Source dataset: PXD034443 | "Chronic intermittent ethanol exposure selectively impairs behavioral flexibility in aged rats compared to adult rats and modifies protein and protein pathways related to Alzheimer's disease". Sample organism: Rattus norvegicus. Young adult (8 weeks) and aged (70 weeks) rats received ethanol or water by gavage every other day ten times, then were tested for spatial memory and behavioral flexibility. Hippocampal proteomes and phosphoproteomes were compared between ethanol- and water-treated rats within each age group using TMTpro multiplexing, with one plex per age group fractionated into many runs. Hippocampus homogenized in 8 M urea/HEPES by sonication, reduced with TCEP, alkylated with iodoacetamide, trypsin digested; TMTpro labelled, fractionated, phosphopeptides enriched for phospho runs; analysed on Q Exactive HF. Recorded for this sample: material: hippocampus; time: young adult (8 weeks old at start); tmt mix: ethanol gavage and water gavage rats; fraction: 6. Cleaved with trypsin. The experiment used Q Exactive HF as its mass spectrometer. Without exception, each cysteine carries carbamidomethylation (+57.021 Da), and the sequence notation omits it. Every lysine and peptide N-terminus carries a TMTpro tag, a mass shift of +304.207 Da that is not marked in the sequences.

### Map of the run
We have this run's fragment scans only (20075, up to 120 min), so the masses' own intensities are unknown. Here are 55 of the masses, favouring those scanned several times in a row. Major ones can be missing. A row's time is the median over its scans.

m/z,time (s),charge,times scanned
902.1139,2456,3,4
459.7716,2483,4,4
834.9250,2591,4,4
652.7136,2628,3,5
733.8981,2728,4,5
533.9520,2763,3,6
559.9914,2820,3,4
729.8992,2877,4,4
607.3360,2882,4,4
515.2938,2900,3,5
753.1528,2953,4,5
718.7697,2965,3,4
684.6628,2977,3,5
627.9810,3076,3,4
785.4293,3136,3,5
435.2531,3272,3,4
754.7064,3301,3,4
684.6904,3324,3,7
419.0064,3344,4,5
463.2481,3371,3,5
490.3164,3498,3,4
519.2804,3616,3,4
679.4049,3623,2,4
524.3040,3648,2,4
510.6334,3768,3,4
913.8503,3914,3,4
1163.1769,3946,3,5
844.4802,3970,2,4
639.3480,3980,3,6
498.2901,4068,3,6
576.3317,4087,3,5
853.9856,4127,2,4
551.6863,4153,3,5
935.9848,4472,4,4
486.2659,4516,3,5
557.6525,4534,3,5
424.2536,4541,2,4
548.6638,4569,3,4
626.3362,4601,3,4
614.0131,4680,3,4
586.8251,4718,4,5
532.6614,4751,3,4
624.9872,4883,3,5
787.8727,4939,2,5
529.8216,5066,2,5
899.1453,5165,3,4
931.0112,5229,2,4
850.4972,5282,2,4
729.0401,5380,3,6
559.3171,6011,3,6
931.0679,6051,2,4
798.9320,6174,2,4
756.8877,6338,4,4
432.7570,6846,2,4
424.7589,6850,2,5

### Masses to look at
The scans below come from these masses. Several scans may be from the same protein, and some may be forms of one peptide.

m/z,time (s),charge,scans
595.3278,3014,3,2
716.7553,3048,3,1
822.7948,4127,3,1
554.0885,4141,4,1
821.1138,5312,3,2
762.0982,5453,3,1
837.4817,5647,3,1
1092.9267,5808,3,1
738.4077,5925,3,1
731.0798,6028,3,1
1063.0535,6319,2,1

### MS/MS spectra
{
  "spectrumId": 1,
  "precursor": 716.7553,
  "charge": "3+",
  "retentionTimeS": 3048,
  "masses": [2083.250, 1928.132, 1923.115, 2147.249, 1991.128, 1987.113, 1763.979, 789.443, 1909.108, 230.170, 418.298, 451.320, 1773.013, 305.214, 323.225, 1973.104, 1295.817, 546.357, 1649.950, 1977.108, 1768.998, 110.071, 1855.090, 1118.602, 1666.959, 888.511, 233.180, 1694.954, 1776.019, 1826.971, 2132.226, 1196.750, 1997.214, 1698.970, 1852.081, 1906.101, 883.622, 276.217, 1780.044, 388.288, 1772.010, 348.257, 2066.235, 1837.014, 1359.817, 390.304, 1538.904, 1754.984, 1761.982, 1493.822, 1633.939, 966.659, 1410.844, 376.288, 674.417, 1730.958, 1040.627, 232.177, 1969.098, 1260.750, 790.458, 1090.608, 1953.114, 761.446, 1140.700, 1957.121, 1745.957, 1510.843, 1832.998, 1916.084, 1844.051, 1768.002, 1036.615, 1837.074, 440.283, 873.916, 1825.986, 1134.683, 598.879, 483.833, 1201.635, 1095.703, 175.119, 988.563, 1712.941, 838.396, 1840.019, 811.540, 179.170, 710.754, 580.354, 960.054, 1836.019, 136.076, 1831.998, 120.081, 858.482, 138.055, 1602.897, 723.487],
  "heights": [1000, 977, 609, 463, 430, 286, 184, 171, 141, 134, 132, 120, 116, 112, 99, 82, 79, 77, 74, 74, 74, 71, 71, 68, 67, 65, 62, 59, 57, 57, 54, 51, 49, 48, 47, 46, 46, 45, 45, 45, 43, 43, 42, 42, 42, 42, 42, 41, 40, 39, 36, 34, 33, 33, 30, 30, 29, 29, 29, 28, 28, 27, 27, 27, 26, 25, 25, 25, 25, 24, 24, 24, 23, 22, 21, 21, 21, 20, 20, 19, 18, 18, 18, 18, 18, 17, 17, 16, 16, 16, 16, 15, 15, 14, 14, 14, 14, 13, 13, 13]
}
Suggested sequence: LQQDVTEM(ox)KK
Est. probability: 0.90
Protein: Kinesin-like protein KIF21A (Kif21a, D3ZCG2)
Labelled peaks:
- b4, 789.443
- b1, 418.298
- y1, 451.320
- intact tag, 305.214
- y6-CH4SO, 1295.817
- b2, 546.357
- b7, 1118.602
- y9-CH4SO, 1666.959
- b5, 888.511
- y5-CH4SO, 1196.750
- y2, 883.622
- y6, 1359.817
- a1, 390.304
- y8-CH4SO, 1538.904
- b9-CH4SO, 1633.939
- y3-CH4SO, 966.659
- y7-CH4SO, 1410.844
- b3, 674.417
- y9, 1730.958
- y5, 1260.750
- a7, 1090.608
- a4, 761.446
- b8-CH4SO, 1201.635
- y4-CH4SO, 1095.703
- y9-H2O, 1712.941
- precursor-H2O^3+, 710.754
- y4^2+, 580.354
- y8, 1602.897

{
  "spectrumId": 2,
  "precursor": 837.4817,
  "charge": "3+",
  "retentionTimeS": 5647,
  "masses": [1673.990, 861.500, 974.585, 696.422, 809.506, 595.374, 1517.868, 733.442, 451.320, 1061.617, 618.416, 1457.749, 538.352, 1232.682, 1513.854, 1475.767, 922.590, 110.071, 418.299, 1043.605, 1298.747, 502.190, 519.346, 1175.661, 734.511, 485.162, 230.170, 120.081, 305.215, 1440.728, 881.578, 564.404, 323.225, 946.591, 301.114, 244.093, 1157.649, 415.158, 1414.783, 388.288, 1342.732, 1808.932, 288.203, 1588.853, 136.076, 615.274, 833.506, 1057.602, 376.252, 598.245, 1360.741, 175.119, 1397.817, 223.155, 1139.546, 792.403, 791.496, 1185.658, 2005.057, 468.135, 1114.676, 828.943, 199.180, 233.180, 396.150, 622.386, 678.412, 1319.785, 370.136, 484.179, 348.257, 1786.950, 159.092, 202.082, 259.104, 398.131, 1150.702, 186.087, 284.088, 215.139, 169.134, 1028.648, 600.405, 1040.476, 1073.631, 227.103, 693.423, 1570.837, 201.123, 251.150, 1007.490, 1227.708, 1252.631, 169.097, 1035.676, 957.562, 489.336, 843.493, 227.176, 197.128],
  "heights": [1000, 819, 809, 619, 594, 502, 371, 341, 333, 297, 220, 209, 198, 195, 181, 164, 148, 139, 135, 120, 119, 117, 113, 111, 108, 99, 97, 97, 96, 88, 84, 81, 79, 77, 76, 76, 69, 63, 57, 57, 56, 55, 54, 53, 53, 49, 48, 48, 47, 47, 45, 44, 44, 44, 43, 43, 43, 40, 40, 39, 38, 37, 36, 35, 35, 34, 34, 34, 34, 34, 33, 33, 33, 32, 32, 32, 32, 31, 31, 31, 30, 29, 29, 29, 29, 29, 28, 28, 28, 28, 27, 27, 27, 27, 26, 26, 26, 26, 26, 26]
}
Suggested sequence: LTVDQISNGQDLIITGSK
Est. probability: 0.99
Protein: Kinesin-like protein KIF21A (Kif21a, D3ZCG2)
Labelled peaks:
- b5, 861.500
- b6, 974.585
- y4, 696.422
- y5, 809.506
- y3, 595.374
- b4, 733.442
- y1, 451.320
- b7, 1061.617
- b3, 618.416
- b11-H2O, 1457.749
- y2, 538.352
- b9, 1232.682
- b11, 1475.767
- y6, 922.590
- b1, 418.299
- b7-H2O, 1043.605
- b2, 519.346
- b8, 1175.661
- intact tag, 305.215
- a6, 946.591
- int. GQD, 301.114
- int. DQ, 244.093
- b8-H2O, 1157.649
- int. NGQD, 415.158
- b10-H2O, 1342.732
- b12, 1588.853
- a5, 833.506
- b10, 1360.741
- y5-H2O, 791.496
- int. LI-CO, 199.180
- y4-H2O, 678.412
- int. SN, 202.082
- int. SNG, 259.104
- y8, 1150.702
- int. GQ, 186.087
- int. IT, 215.139
- b3-H2O, 600.405
- b12-H2O, 1570.837
- int. TV, 201.123
- y7, 1035.676
- b6-NH3, 957.562
- b5-H2O, 843.493
- int. LI, 227.176
- int. IT-H2O, 197.128

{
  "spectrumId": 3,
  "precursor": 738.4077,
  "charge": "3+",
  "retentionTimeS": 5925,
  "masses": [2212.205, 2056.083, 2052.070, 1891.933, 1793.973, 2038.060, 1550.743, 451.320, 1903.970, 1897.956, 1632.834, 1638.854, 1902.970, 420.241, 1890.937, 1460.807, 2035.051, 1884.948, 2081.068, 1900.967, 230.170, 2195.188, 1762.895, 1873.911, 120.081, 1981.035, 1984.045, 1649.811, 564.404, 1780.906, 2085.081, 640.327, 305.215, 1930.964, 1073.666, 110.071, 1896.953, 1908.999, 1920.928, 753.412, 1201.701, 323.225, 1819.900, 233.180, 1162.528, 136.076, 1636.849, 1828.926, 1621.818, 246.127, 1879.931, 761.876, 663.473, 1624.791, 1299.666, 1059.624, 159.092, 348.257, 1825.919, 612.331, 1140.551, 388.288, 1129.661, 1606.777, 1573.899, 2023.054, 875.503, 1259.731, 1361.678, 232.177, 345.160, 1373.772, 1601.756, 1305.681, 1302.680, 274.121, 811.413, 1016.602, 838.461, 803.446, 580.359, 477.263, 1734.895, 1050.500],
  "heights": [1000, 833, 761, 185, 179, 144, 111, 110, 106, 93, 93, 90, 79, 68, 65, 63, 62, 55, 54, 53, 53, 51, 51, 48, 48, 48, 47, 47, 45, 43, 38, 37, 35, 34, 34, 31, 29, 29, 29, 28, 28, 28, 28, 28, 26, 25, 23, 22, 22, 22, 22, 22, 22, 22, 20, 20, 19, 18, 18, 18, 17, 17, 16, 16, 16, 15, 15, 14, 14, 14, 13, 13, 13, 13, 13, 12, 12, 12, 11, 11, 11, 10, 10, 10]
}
Suggested sequence: DGYISNGELFQVLK with a sodium ion in place of a proton (+21.982 Da) (unlocalised)
Est. probability: 0.90
Protein: Calcineurin subunit B type 1 (Ppp3r1, P63100)
Labelled peaks:
- y13, 1793.973
- b11, 1550.743
- y1, 451.320
- b1, 420.241
- y10, 1460.807
- b13, 1762.895
- imm F, 120.081
- b12, 1649.811
- y2, 564.404
- b3, 640.327
- intact tag, 305.215
- b4, 753.412
- b8, 1162.528
- imm Y, 136.076
- a12, 1621.818
- y3, 663.473
- a3, 612.331
- y11, 1573.899
- y8, 1259.731
- y9, 1373.772
- b2, 477.263
- a13, 1734.895

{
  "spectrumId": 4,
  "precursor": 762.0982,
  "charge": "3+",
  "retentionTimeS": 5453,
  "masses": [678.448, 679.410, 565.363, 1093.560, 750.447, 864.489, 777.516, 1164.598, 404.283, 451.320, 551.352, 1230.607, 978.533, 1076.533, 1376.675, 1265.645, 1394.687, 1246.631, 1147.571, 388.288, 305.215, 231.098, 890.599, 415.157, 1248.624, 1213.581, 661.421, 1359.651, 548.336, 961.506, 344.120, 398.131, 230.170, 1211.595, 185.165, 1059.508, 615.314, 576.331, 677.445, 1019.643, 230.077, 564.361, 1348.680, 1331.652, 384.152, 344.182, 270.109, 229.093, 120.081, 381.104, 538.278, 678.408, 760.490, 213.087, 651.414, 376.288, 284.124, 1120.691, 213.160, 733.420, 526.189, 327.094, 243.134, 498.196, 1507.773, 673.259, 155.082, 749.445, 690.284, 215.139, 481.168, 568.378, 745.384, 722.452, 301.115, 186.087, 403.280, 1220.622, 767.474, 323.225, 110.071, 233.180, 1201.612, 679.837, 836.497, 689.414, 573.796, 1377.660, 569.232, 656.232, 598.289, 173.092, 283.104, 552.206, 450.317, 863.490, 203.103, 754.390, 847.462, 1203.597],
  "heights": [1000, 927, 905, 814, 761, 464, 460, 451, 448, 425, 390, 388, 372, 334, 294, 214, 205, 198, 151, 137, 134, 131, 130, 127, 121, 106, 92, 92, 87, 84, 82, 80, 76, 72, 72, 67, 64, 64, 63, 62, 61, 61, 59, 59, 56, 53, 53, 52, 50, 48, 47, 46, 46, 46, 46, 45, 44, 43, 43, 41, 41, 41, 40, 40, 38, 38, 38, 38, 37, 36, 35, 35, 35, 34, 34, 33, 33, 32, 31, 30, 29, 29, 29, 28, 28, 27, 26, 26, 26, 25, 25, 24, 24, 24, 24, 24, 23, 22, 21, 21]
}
Suggested sequence: VFQANNDATELVLNK
Est. probability: 0.99
Protein: Neuropilin (Nrp2, A0A8I6AH16)
Labelled peaks:
- y3, 678.448
- b3, 679.410
- y2, 565.363
- b7, 1093.560
- b4, 750.447
- b5, 864.489
- y4, 777.516
- b8, 1164.598
- b1, 404.283
- y1, 451.320
- b2, 551.352
- b6, 978.533
- b7-NH3, 1076.533
- b10-H2O, 1376.675
- b9, 1265.645
- b10, 1394.687
- b8-NH3, 1147.571
- intact tag, 305.215
- int. TE, 231.098
- y5, 890.599
- int. ANND, 415.157
- b9-NH3, 1248.624
- y3-NH3, 661.421
- y2-NH3, 548.336
- b6-NH3, 961.506
- int. NND, 344.120
- int. LV-CO, 185.165
- y6, 1019.643
- int. ND, 230.077
- int. TEL, 344.182
- int. NN, 229.093
- imm F, 120.081
- y4-NH3, 760.490
- int. TE-H2O, 213.087
- a3, 651.414
- a1, 376.288
- y7, 1120.691
- int. LV, 213.160
- b4-NH3, 733.420
- int. EL, 243.134
- b11, 1507.773
- int. AT-H2O, 155.082
- int. EL-CO, 215.139
- a4, 722.452
- int. NDA, 301.115
- int. AN, 186.087
- a5, 836.497
- b10-NH3, 1377.660
- int. AT, 173.092
- int. TE-CO, 203.103
- b5-NH3, 847.462

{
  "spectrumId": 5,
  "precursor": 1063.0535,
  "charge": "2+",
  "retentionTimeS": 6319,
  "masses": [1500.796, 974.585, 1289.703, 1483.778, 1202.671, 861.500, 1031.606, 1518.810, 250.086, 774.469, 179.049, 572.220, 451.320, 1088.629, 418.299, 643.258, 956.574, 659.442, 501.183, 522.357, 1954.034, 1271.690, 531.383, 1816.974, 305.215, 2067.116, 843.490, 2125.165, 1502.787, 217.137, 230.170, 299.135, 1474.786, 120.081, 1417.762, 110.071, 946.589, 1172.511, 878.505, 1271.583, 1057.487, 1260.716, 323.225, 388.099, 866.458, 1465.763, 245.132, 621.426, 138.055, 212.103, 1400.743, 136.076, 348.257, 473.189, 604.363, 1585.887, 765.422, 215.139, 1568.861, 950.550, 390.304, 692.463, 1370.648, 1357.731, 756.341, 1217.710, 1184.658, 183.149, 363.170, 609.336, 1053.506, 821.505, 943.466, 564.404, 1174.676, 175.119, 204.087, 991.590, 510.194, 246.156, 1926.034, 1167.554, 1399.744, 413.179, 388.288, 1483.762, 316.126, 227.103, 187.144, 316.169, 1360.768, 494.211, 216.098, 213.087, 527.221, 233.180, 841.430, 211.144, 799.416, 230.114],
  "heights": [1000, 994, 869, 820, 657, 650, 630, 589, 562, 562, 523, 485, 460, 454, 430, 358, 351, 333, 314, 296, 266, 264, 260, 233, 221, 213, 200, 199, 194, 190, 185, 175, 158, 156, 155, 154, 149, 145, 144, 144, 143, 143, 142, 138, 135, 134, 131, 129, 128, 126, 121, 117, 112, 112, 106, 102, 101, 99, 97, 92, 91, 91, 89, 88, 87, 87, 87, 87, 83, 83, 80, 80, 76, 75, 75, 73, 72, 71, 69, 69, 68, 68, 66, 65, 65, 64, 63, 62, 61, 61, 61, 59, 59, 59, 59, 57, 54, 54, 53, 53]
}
Suggested sequence: LLQDSLGGNSQTIMIAC
Est. probability: 0.99
Protein: Kinesin-like protein KIF21A (Kif21a, D3ZCG2)
Labelled peaks:
- b12-H2O, 1500.796
- b6, 974.585
- b10, 1289.703
- b9, 1202.671
- b5, 861.500
- b7, 1031.606
- b12, 1518.810
- y2, 250.086
- b4, 774.469
- y1, 179.049
- b8, 1088.629
- b1, 418.299
- b6-H2O, 956.574
- b3, 659.442
- b10-H2O, 1271.690
- b2, 531.383
- intact tag, 305.215
- b5-H2O, 843.490
- int. IM-CO, 217.137
- b11, 1417.762
- a6, 946.589
- int. IM, 245.132
- int. QT-H2O, 212.103
- b11-NH3, 1400.743
- int. TI, 215.139
- a1, 390.304
- b9-H2O, 1184.658
- y3, 363.170
- a9, 1174.676
- b11-H2O, 1399.744
- int. GGNS, 316.126
- int. TI-CO, 187.144
- int. MIA, 316.169
- y4, 494.211
- int. SQ, 216.098
- int. QT, 230.114

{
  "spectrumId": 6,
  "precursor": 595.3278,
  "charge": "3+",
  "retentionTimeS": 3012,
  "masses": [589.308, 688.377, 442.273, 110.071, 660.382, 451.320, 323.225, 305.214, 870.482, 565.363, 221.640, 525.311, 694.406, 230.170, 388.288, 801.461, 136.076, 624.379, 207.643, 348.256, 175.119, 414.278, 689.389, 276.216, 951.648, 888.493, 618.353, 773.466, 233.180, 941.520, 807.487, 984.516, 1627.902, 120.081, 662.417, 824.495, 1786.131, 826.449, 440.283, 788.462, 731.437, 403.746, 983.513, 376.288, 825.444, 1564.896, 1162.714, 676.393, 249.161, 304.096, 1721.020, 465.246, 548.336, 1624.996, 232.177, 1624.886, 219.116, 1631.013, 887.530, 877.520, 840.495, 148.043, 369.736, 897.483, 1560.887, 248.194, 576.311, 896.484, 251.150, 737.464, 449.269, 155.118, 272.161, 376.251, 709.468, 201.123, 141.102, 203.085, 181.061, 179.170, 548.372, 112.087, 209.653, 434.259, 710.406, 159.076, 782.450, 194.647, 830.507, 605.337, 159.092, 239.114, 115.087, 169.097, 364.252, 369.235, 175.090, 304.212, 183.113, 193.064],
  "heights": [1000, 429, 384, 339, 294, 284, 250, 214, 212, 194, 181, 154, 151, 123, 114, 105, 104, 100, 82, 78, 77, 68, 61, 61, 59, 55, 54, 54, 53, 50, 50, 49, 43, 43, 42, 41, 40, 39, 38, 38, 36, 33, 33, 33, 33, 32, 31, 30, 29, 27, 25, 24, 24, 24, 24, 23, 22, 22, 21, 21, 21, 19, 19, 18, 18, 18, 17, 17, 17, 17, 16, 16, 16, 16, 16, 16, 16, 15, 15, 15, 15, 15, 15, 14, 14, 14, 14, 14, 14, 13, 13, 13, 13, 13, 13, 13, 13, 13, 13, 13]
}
Suggested sequence: HM(ox)VLSAMENK
Est. probability: 0.99
Protein: N-terminal amino-acid N(alpha)-acetyltransferase NatA (Naa10, D3ZUQ2)
Labelled peaks:
- b2, 589.308
- b3, 688.377
- b1, 442.273
- imm H, 110.071
- a3, 660.382
- y1, 451.320
- intact tag, 305.214
- b5-H2O, 870.482
- y2, 565.363
- b1^2+, 221.640
- b2-CH4SO, 525.311
- y3, 694.406
- b4, 801.461
- b3-CH4SO, 624.379
- a1, 414.278
- b5, 888.493
- a4, 773.466
- b6-H2O, 941.520
- b5-CH4SO, 824.495
- y6, 983.513
- y4, 825.444
- y3-H2O, 676.393
- y2-NH3, 548.336
- y5 iso1, 897.483
- y5, 896.484
- b4-CH4SO, 737.464
- int. LSA, 272.161
- int. LS, 201.123
- int. AM, 203.085
- int. SA, 159.076
- int. AM-CO, 175.090
- int. LS-H2O, 183.113

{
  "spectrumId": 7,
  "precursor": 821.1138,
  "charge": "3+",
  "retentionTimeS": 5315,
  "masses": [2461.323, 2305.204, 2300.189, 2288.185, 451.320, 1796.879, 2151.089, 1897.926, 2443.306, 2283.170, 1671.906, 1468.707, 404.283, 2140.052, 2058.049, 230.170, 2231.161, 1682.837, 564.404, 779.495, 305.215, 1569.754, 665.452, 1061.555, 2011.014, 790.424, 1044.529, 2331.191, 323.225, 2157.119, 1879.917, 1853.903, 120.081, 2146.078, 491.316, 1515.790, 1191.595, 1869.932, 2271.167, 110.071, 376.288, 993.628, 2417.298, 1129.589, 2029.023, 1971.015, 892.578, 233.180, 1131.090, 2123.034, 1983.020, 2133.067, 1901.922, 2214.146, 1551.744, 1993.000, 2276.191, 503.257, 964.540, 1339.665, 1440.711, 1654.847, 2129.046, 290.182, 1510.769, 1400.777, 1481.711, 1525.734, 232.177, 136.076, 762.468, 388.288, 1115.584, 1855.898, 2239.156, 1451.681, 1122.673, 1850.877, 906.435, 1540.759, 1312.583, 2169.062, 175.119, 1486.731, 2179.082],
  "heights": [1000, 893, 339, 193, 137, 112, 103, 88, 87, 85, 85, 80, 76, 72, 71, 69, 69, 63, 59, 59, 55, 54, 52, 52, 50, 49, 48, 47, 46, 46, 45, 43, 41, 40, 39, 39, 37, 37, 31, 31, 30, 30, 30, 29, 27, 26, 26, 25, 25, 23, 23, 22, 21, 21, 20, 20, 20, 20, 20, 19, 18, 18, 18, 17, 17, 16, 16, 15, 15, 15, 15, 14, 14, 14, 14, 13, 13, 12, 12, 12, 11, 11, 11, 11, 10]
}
Suggested sequence: VSPSDRDFMETLNTLK
Est. probability: 0.99
Protein: Kinesin-like protein KIF21A (Kif21a, D3ZCG2)
Labelled peaks:
- precursor, 2461.323
- y1, 451.320
- b13, 1796.879
- b14, 1897.926
- y11, 1671.906
- b10, 1468.707
- b1, 404.283
- y15, 2058.049
- b12, 1682.837
- y2, 564.404
- y4, 779.495
- intact tag, 305.215
- b11, 1569.754
- y3, 665.452
- b7, 1061.555
- b15, 2011.014
- b5, 790.424
- b7-NH3, 1044.529
- b14-H2O, 1879.917
- imm F, 120.081
- b2, 491.316
- b8-NH3, 1191.595
- a14, 1869.932
- a1, 376.288
- y6, 993.628
- y14, 1971.015
- y5, 892.578
- a15, 1983.020
- b11-H2O, 1551.744
- b15-H2O, 1993.000
- b9, 1339.665
- a10, 1440.711
- a12, 1654.847
- y9, 1400.777
- y4-NH3, 762.468
- b10-NH3, 1451.681
- y7, 1122.673

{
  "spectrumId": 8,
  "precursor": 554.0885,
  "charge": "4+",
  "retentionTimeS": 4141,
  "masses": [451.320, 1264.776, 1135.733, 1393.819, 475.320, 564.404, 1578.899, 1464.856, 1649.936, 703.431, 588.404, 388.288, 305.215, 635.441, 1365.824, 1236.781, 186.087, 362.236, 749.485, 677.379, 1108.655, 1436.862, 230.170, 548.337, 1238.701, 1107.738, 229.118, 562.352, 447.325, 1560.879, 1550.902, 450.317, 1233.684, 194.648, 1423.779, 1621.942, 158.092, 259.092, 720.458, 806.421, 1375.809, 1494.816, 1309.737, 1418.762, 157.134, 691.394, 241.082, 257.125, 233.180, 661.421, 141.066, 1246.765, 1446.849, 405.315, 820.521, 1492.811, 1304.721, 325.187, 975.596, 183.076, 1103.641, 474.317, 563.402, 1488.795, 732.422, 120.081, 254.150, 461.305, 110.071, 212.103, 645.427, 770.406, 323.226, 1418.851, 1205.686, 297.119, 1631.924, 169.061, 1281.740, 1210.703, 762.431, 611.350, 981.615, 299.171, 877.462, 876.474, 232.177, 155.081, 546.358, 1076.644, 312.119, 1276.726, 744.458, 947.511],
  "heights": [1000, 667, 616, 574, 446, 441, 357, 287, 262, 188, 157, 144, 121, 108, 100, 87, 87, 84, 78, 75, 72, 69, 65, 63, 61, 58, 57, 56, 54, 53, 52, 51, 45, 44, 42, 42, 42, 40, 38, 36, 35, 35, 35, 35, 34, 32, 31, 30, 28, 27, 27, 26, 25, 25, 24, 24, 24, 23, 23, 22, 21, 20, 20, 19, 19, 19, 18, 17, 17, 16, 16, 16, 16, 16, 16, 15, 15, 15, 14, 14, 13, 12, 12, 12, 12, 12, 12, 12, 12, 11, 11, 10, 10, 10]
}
Suggested sequence: GILDKEEANAIK
Est. probability: 0.99
Protein: Secretogranin-3 (Scg3, P47868)
Labelled peaks:
- y1, 451.320
- b6, 1264.776
- b5, 1135.733
- b7, 1393.819
- b2, 475.320
- y2, 564.404
- b9, 1578.899
- b8, 1464.856
- b10, 1649.936
- b4, 703.431
- b3, 588.404
- intact tag, 305.215
- y3, 635.441
- a7, 1365.824
- a6, 1236.781
- int. AN, 186.087
- b1, 362.236
- y4, 749.485
- int. DKE, 677.379
- a8, 1436.862
- int. DK, 548.337
- a5, 1107.738
- int. LD, 229.118
- int. KE, 562.352
- a2, 447.325
- b9-H2O, 1560.879
- a9, 1550.902
- a10, 1621.942
- int. AN-CO, 158.092
- int. EE, 259.092
- int. DKEE, 806.421
- b7-H2O, 1375.809
- int. KEE, 691.394
- int. EE-H2O, 241.082
- int. ANA, 257.125
- int. LDK, 661.421
- b6-H2O, 1246.765
- b8-H2O, 1446.849
- y5, 820.521
- b10-H2O, 1631.924
- int. KEEA, 762.431
- int. NAI, 299.171

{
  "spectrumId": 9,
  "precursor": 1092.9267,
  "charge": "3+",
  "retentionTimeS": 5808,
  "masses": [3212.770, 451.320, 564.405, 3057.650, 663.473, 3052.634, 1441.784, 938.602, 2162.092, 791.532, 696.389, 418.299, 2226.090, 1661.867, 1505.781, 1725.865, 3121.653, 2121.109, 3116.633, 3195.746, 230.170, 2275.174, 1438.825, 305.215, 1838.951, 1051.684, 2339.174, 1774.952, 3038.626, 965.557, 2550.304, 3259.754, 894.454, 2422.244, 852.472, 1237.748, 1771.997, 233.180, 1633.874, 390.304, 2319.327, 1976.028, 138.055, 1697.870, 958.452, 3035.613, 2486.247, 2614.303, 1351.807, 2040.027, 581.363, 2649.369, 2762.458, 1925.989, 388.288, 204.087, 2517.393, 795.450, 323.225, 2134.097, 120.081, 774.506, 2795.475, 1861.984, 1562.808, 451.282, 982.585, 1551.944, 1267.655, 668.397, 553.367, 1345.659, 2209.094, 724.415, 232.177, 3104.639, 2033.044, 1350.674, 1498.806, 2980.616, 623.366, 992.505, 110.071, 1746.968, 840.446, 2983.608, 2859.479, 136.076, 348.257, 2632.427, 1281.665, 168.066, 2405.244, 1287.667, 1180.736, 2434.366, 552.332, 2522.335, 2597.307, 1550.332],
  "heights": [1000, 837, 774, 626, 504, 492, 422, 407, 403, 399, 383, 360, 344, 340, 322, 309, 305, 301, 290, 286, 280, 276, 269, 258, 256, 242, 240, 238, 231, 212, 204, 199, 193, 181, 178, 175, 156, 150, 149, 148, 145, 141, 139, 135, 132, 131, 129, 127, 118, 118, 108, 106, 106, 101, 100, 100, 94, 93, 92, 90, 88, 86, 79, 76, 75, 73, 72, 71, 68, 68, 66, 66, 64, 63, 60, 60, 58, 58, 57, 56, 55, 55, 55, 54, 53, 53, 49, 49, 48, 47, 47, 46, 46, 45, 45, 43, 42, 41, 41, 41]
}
Relative to scan 3, this peptide measures about 1063.56 Da heavier. Shared peaks include that scan's y1, y2 and y3. Moved by the same mass: scan 3's b8 to 2226.090 (b14 here), b11 to 2614.303 (b17 here).
Suggested sequence: IYDM(ox)DKDGYISNGELFQVLK
Est. probability: 0.99
Protein: Calcineurin subunit B type 1 (Ppp3r1, P63100)
Labelled peaks:
- y1, 451.320
- y2, 564.405
- y3, 663.473
- b7-CH4SO, 1441.784
- y5, 938.602
- b14-CH4SO, 2162.092
- y4, 791.532
- b3, 696.389
- b1, 418.299
- b14, 2226.090
- b9-CH4SO, 1661.867
- b7, 1505.781
- b9, 1725.865
- b15-CH4SO, 2275.174
- y10, 1438.825
- intact tag, 305.215
- b10, 1838.951
- y6, 1051.684
- b15, 2339.174
- b10-CH4SO, 1774.952
- b17-CH4SO, 2550.304
- b5-CH4SO, 894.454
- b16-CH4SO, 2422.244
- y8, 1237.748
- y13, 1771.997
- a1, 390.304
- y15, 2319.327
- b12-CH4SO, 1976.028
- a9, 1697.870
- b5, 958.452
- b16, 2486.247
- b17, 2614.303
- b12, 2040.027
- b2, 581.363
- b18-CH4SO, 2649.369
- b19-CH4SO, 2762.458
- b11, 1925.989
- y17-CH4SO, 2517.393
- imm F, 120.081
- y4-NH3, 774.506
- y19-CH4SO, 2795.475
- b11-CH4SO, 1861.984
- b8, 1562.808
- a3, 668.397
- a2, 553.367
- b13-CH4SO, 2033.044
- b8-CH4SO, 1498.806
- y19, 2859.479
- imm Y, 136.076
- y18-CH4SO, 2632.427
- y7, 1180.736
- y16, 2434.366

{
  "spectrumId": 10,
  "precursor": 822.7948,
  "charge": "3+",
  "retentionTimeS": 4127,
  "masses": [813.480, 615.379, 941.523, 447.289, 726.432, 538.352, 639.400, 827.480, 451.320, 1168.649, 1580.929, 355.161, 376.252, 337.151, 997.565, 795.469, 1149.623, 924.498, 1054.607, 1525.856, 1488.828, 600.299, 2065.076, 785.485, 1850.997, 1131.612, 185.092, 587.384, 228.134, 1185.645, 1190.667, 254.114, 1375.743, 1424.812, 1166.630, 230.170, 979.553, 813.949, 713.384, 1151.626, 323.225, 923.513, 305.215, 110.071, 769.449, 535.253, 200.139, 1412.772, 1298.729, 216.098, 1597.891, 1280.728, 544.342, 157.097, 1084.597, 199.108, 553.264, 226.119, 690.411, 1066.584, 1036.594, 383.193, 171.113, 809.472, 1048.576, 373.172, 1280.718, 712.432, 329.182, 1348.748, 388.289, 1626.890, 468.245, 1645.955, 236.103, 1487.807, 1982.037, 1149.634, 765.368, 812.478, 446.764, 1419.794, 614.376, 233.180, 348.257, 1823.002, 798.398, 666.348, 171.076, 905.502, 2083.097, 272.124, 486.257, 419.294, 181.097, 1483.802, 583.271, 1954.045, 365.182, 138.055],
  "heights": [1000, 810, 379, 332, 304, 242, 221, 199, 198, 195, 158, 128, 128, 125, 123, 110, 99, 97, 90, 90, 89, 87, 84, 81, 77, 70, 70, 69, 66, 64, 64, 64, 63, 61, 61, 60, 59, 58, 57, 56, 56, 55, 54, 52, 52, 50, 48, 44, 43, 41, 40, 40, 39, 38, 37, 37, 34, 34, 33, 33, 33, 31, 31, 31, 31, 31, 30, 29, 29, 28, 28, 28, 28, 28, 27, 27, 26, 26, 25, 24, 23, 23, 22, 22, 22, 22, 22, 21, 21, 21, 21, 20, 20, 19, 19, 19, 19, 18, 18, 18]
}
Suggested sequence: AAPAPTPSSTININTSTSK
Est. probability: 0.99
Protein: CDK2-associated and cullin domain-containing protein 1 (Cacul1, Q5XI53)
Labelled peaks:
- b6, 813.480
- b4, 615.379
- y6, 941.523
- b2, 447.289
- y4, 726.432
- y2, 538.352
- y3, 639.400
- y5, 827.480
- y1, 451.320
- y8, 1168.649
- b1, 376.252
- b8, 997.565
- b6-H2O, 795.469
- y6-NH3, 924.498
- y7, 1054.607
- b13, 1525.856
- int. PSSTIN, 600.299
- a6, 785.485
- int. PS, 185.092
- a4, 587.384
- int. IN, 228.134
- b10, 1185.645
- int. PSS-H2O, 254.114
- b8-H2O, 979.553
- y8-NH3, 1151.626
- y6-H2O, 923.513
- intact tag, 305.215
- int. IN-CO, 200.139
- b12, 1412.772
- b11, 1298.729
- int. NT, 216.098
- b3, 544.342
- int. PS-CO, 157.097
- b9, 1084.597
- int. PT, 199.108
- b9-H2O, 1066.584
- y7-H2O, 1036.594
- int. PTPS, 383.193
- int. PT-CO, 171.113
- y5-H2O, 809.472
- int. TPSS, 373.172
- b11-H2O, 1280.718
- b5, 712.432
- int. TIN, 329.182
- a1, 348.257
- int. PSS, 272.124
- int. PSSTI, 486.257
- a2, 419.294
- int. PT-H2O, 181.097

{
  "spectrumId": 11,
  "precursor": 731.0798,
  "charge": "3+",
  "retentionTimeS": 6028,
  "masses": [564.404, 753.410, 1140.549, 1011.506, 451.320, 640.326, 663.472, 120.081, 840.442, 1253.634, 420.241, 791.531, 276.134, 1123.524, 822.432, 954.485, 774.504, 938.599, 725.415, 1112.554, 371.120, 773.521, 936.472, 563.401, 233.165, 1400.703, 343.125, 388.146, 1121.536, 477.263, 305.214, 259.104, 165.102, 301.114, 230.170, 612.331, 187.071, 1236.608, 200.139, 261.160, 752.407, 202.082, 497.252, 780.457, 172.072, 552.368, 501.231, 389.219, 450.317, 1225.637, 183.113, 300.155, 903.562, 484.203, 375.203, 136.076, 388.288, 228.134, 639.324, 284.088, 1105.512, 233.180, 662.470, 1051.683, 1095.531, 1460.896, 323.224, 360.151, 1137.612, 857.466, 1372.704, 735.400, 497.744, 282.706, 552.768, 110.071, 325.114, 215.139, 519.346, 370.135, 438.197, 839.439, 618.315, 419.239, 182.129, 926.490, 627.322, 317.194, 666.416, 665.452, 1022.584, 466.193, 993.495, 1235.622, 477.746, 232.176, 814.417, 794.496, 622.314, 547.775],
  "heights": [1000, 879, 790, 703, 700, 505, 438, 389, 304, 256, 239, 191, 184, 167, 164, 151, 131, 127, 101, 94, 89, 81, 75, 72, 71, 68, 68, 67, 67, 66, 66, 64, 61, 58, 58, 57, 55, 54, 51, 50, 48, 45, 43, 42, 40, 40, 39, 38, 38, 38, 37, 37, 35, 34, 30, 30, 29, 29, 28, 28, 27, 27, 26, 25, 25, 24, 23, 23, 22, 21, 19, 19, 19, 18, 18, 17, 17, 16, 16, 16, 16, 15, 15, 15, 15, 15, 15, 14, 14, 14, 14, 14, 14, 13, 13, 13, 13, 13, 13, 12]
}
Relative to scan 3, the neutral mass is about 21.98 Da lighter. Recurring here: scan 3's b1, b2, b3, b4, y1, y2 and y3. Shifted by that mass: scan 3's b8 to 1140.549.
Suggested sequence: DGYISNGELFQVLK
Est. probability: 0.99
Protein: Calcineurin subunit B type 1 (Ppp3r1, P63100)
Labelled peaks:
- y2, 564.404
- b4, 753.410
- b8, 1140.549
- b7, 1011.506
- y1, 451.320
- b3, 640.326
- y3, 663.472
- imm F, 120.081
- b5, 840.442
- b9, 1253.634
- b1, 420.241
- y4, 791.531
- int. FQ, 276.134
- b8-NH3, 1123.524
- b5-H2O, 822.432
- b6, 954.485
- y4-NH3, 774.504
- y5, 938.599
- a4, 725.415
- a8, 1112.554
- y4-H2O, 773.521
- b6-H2O, 936.472
- int. LF-CO, 233.165
- b10, 1400.703
- int. SNGE, 388.146
- b2, 477.263
- intact tag, 305.214
- int. SNG, 259.104
- int. NGE, 301.114
- a3, 612.331
- int. GE, 187.071
- b9-NH3, 1236.608
- int. QV-CO, 200.139
- int. LF, 261.160
- int. SN, 202.082
- int. NG, 172.072
- int. LFQ, 389.219
- a9, 1225.637
- int. GEL, 300.155
- int. FQV, 375.203
- imm Y, 136.076
- int. QV, 228.134
- y6, 1051.683
- a10, 1372.704
- b4-H2O, 735.400
- y2^2+, 282.706
- a6, 926.490
- b7-H2O, 993.495
- b9-H2O, 1235.622
- b3-H2O, 622.314

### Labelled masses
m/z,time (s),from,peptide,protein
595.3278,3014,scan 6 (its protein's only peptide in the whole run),HM(ox)VLSAMENK,Naa10 (rests on one peptide)
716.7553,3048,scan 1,LQQDVTEM(ox)KK,Kif21a
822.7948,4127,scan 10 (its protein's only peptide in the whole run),AAPAPTPSSTININTSTSK,Cacul1 (rests on one peptide)
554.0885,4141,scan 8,GILDKEEANAIK,Scg3
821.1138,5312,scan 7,VSPSDRDFMETLNTLK,Kif21a
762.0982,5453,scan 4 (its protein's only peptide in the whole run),VFQANNDATELVLNK,Nrp2 (rests on one peptide)
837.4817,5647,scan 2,LTVDQISNGQDLIITGSK,Kif21a
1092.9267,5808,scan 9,IYDM(ox)DKDGYISNGELFQVLK,Ppp3r1
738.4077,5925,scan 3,"DGYISNGELFQVLK, carrying a sodium ion in place of a proton (+21.982 Da) at an undetermined site",Ppp3r1
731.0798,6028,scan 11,DGYISNGELFQVLK,Ppp3r1
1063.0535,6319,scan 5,LLQDSLGGNSQTIMIAC,Kif21a

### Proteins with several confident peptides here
- Scans 1, 2, 5 and 7: 4 peptides of Kinesin-like protein KIF21A (Kif21a, D3ZCG2). These scans cover residues 331-363, 761-770 and 1496-1513 of its 1672 residues.
- Scans 3, 9 and 11: 2 peptides of Calcineurin subunit B type 1 (Ppp3r1, P63100). These scans cover residues 98-117 of its 170 residues.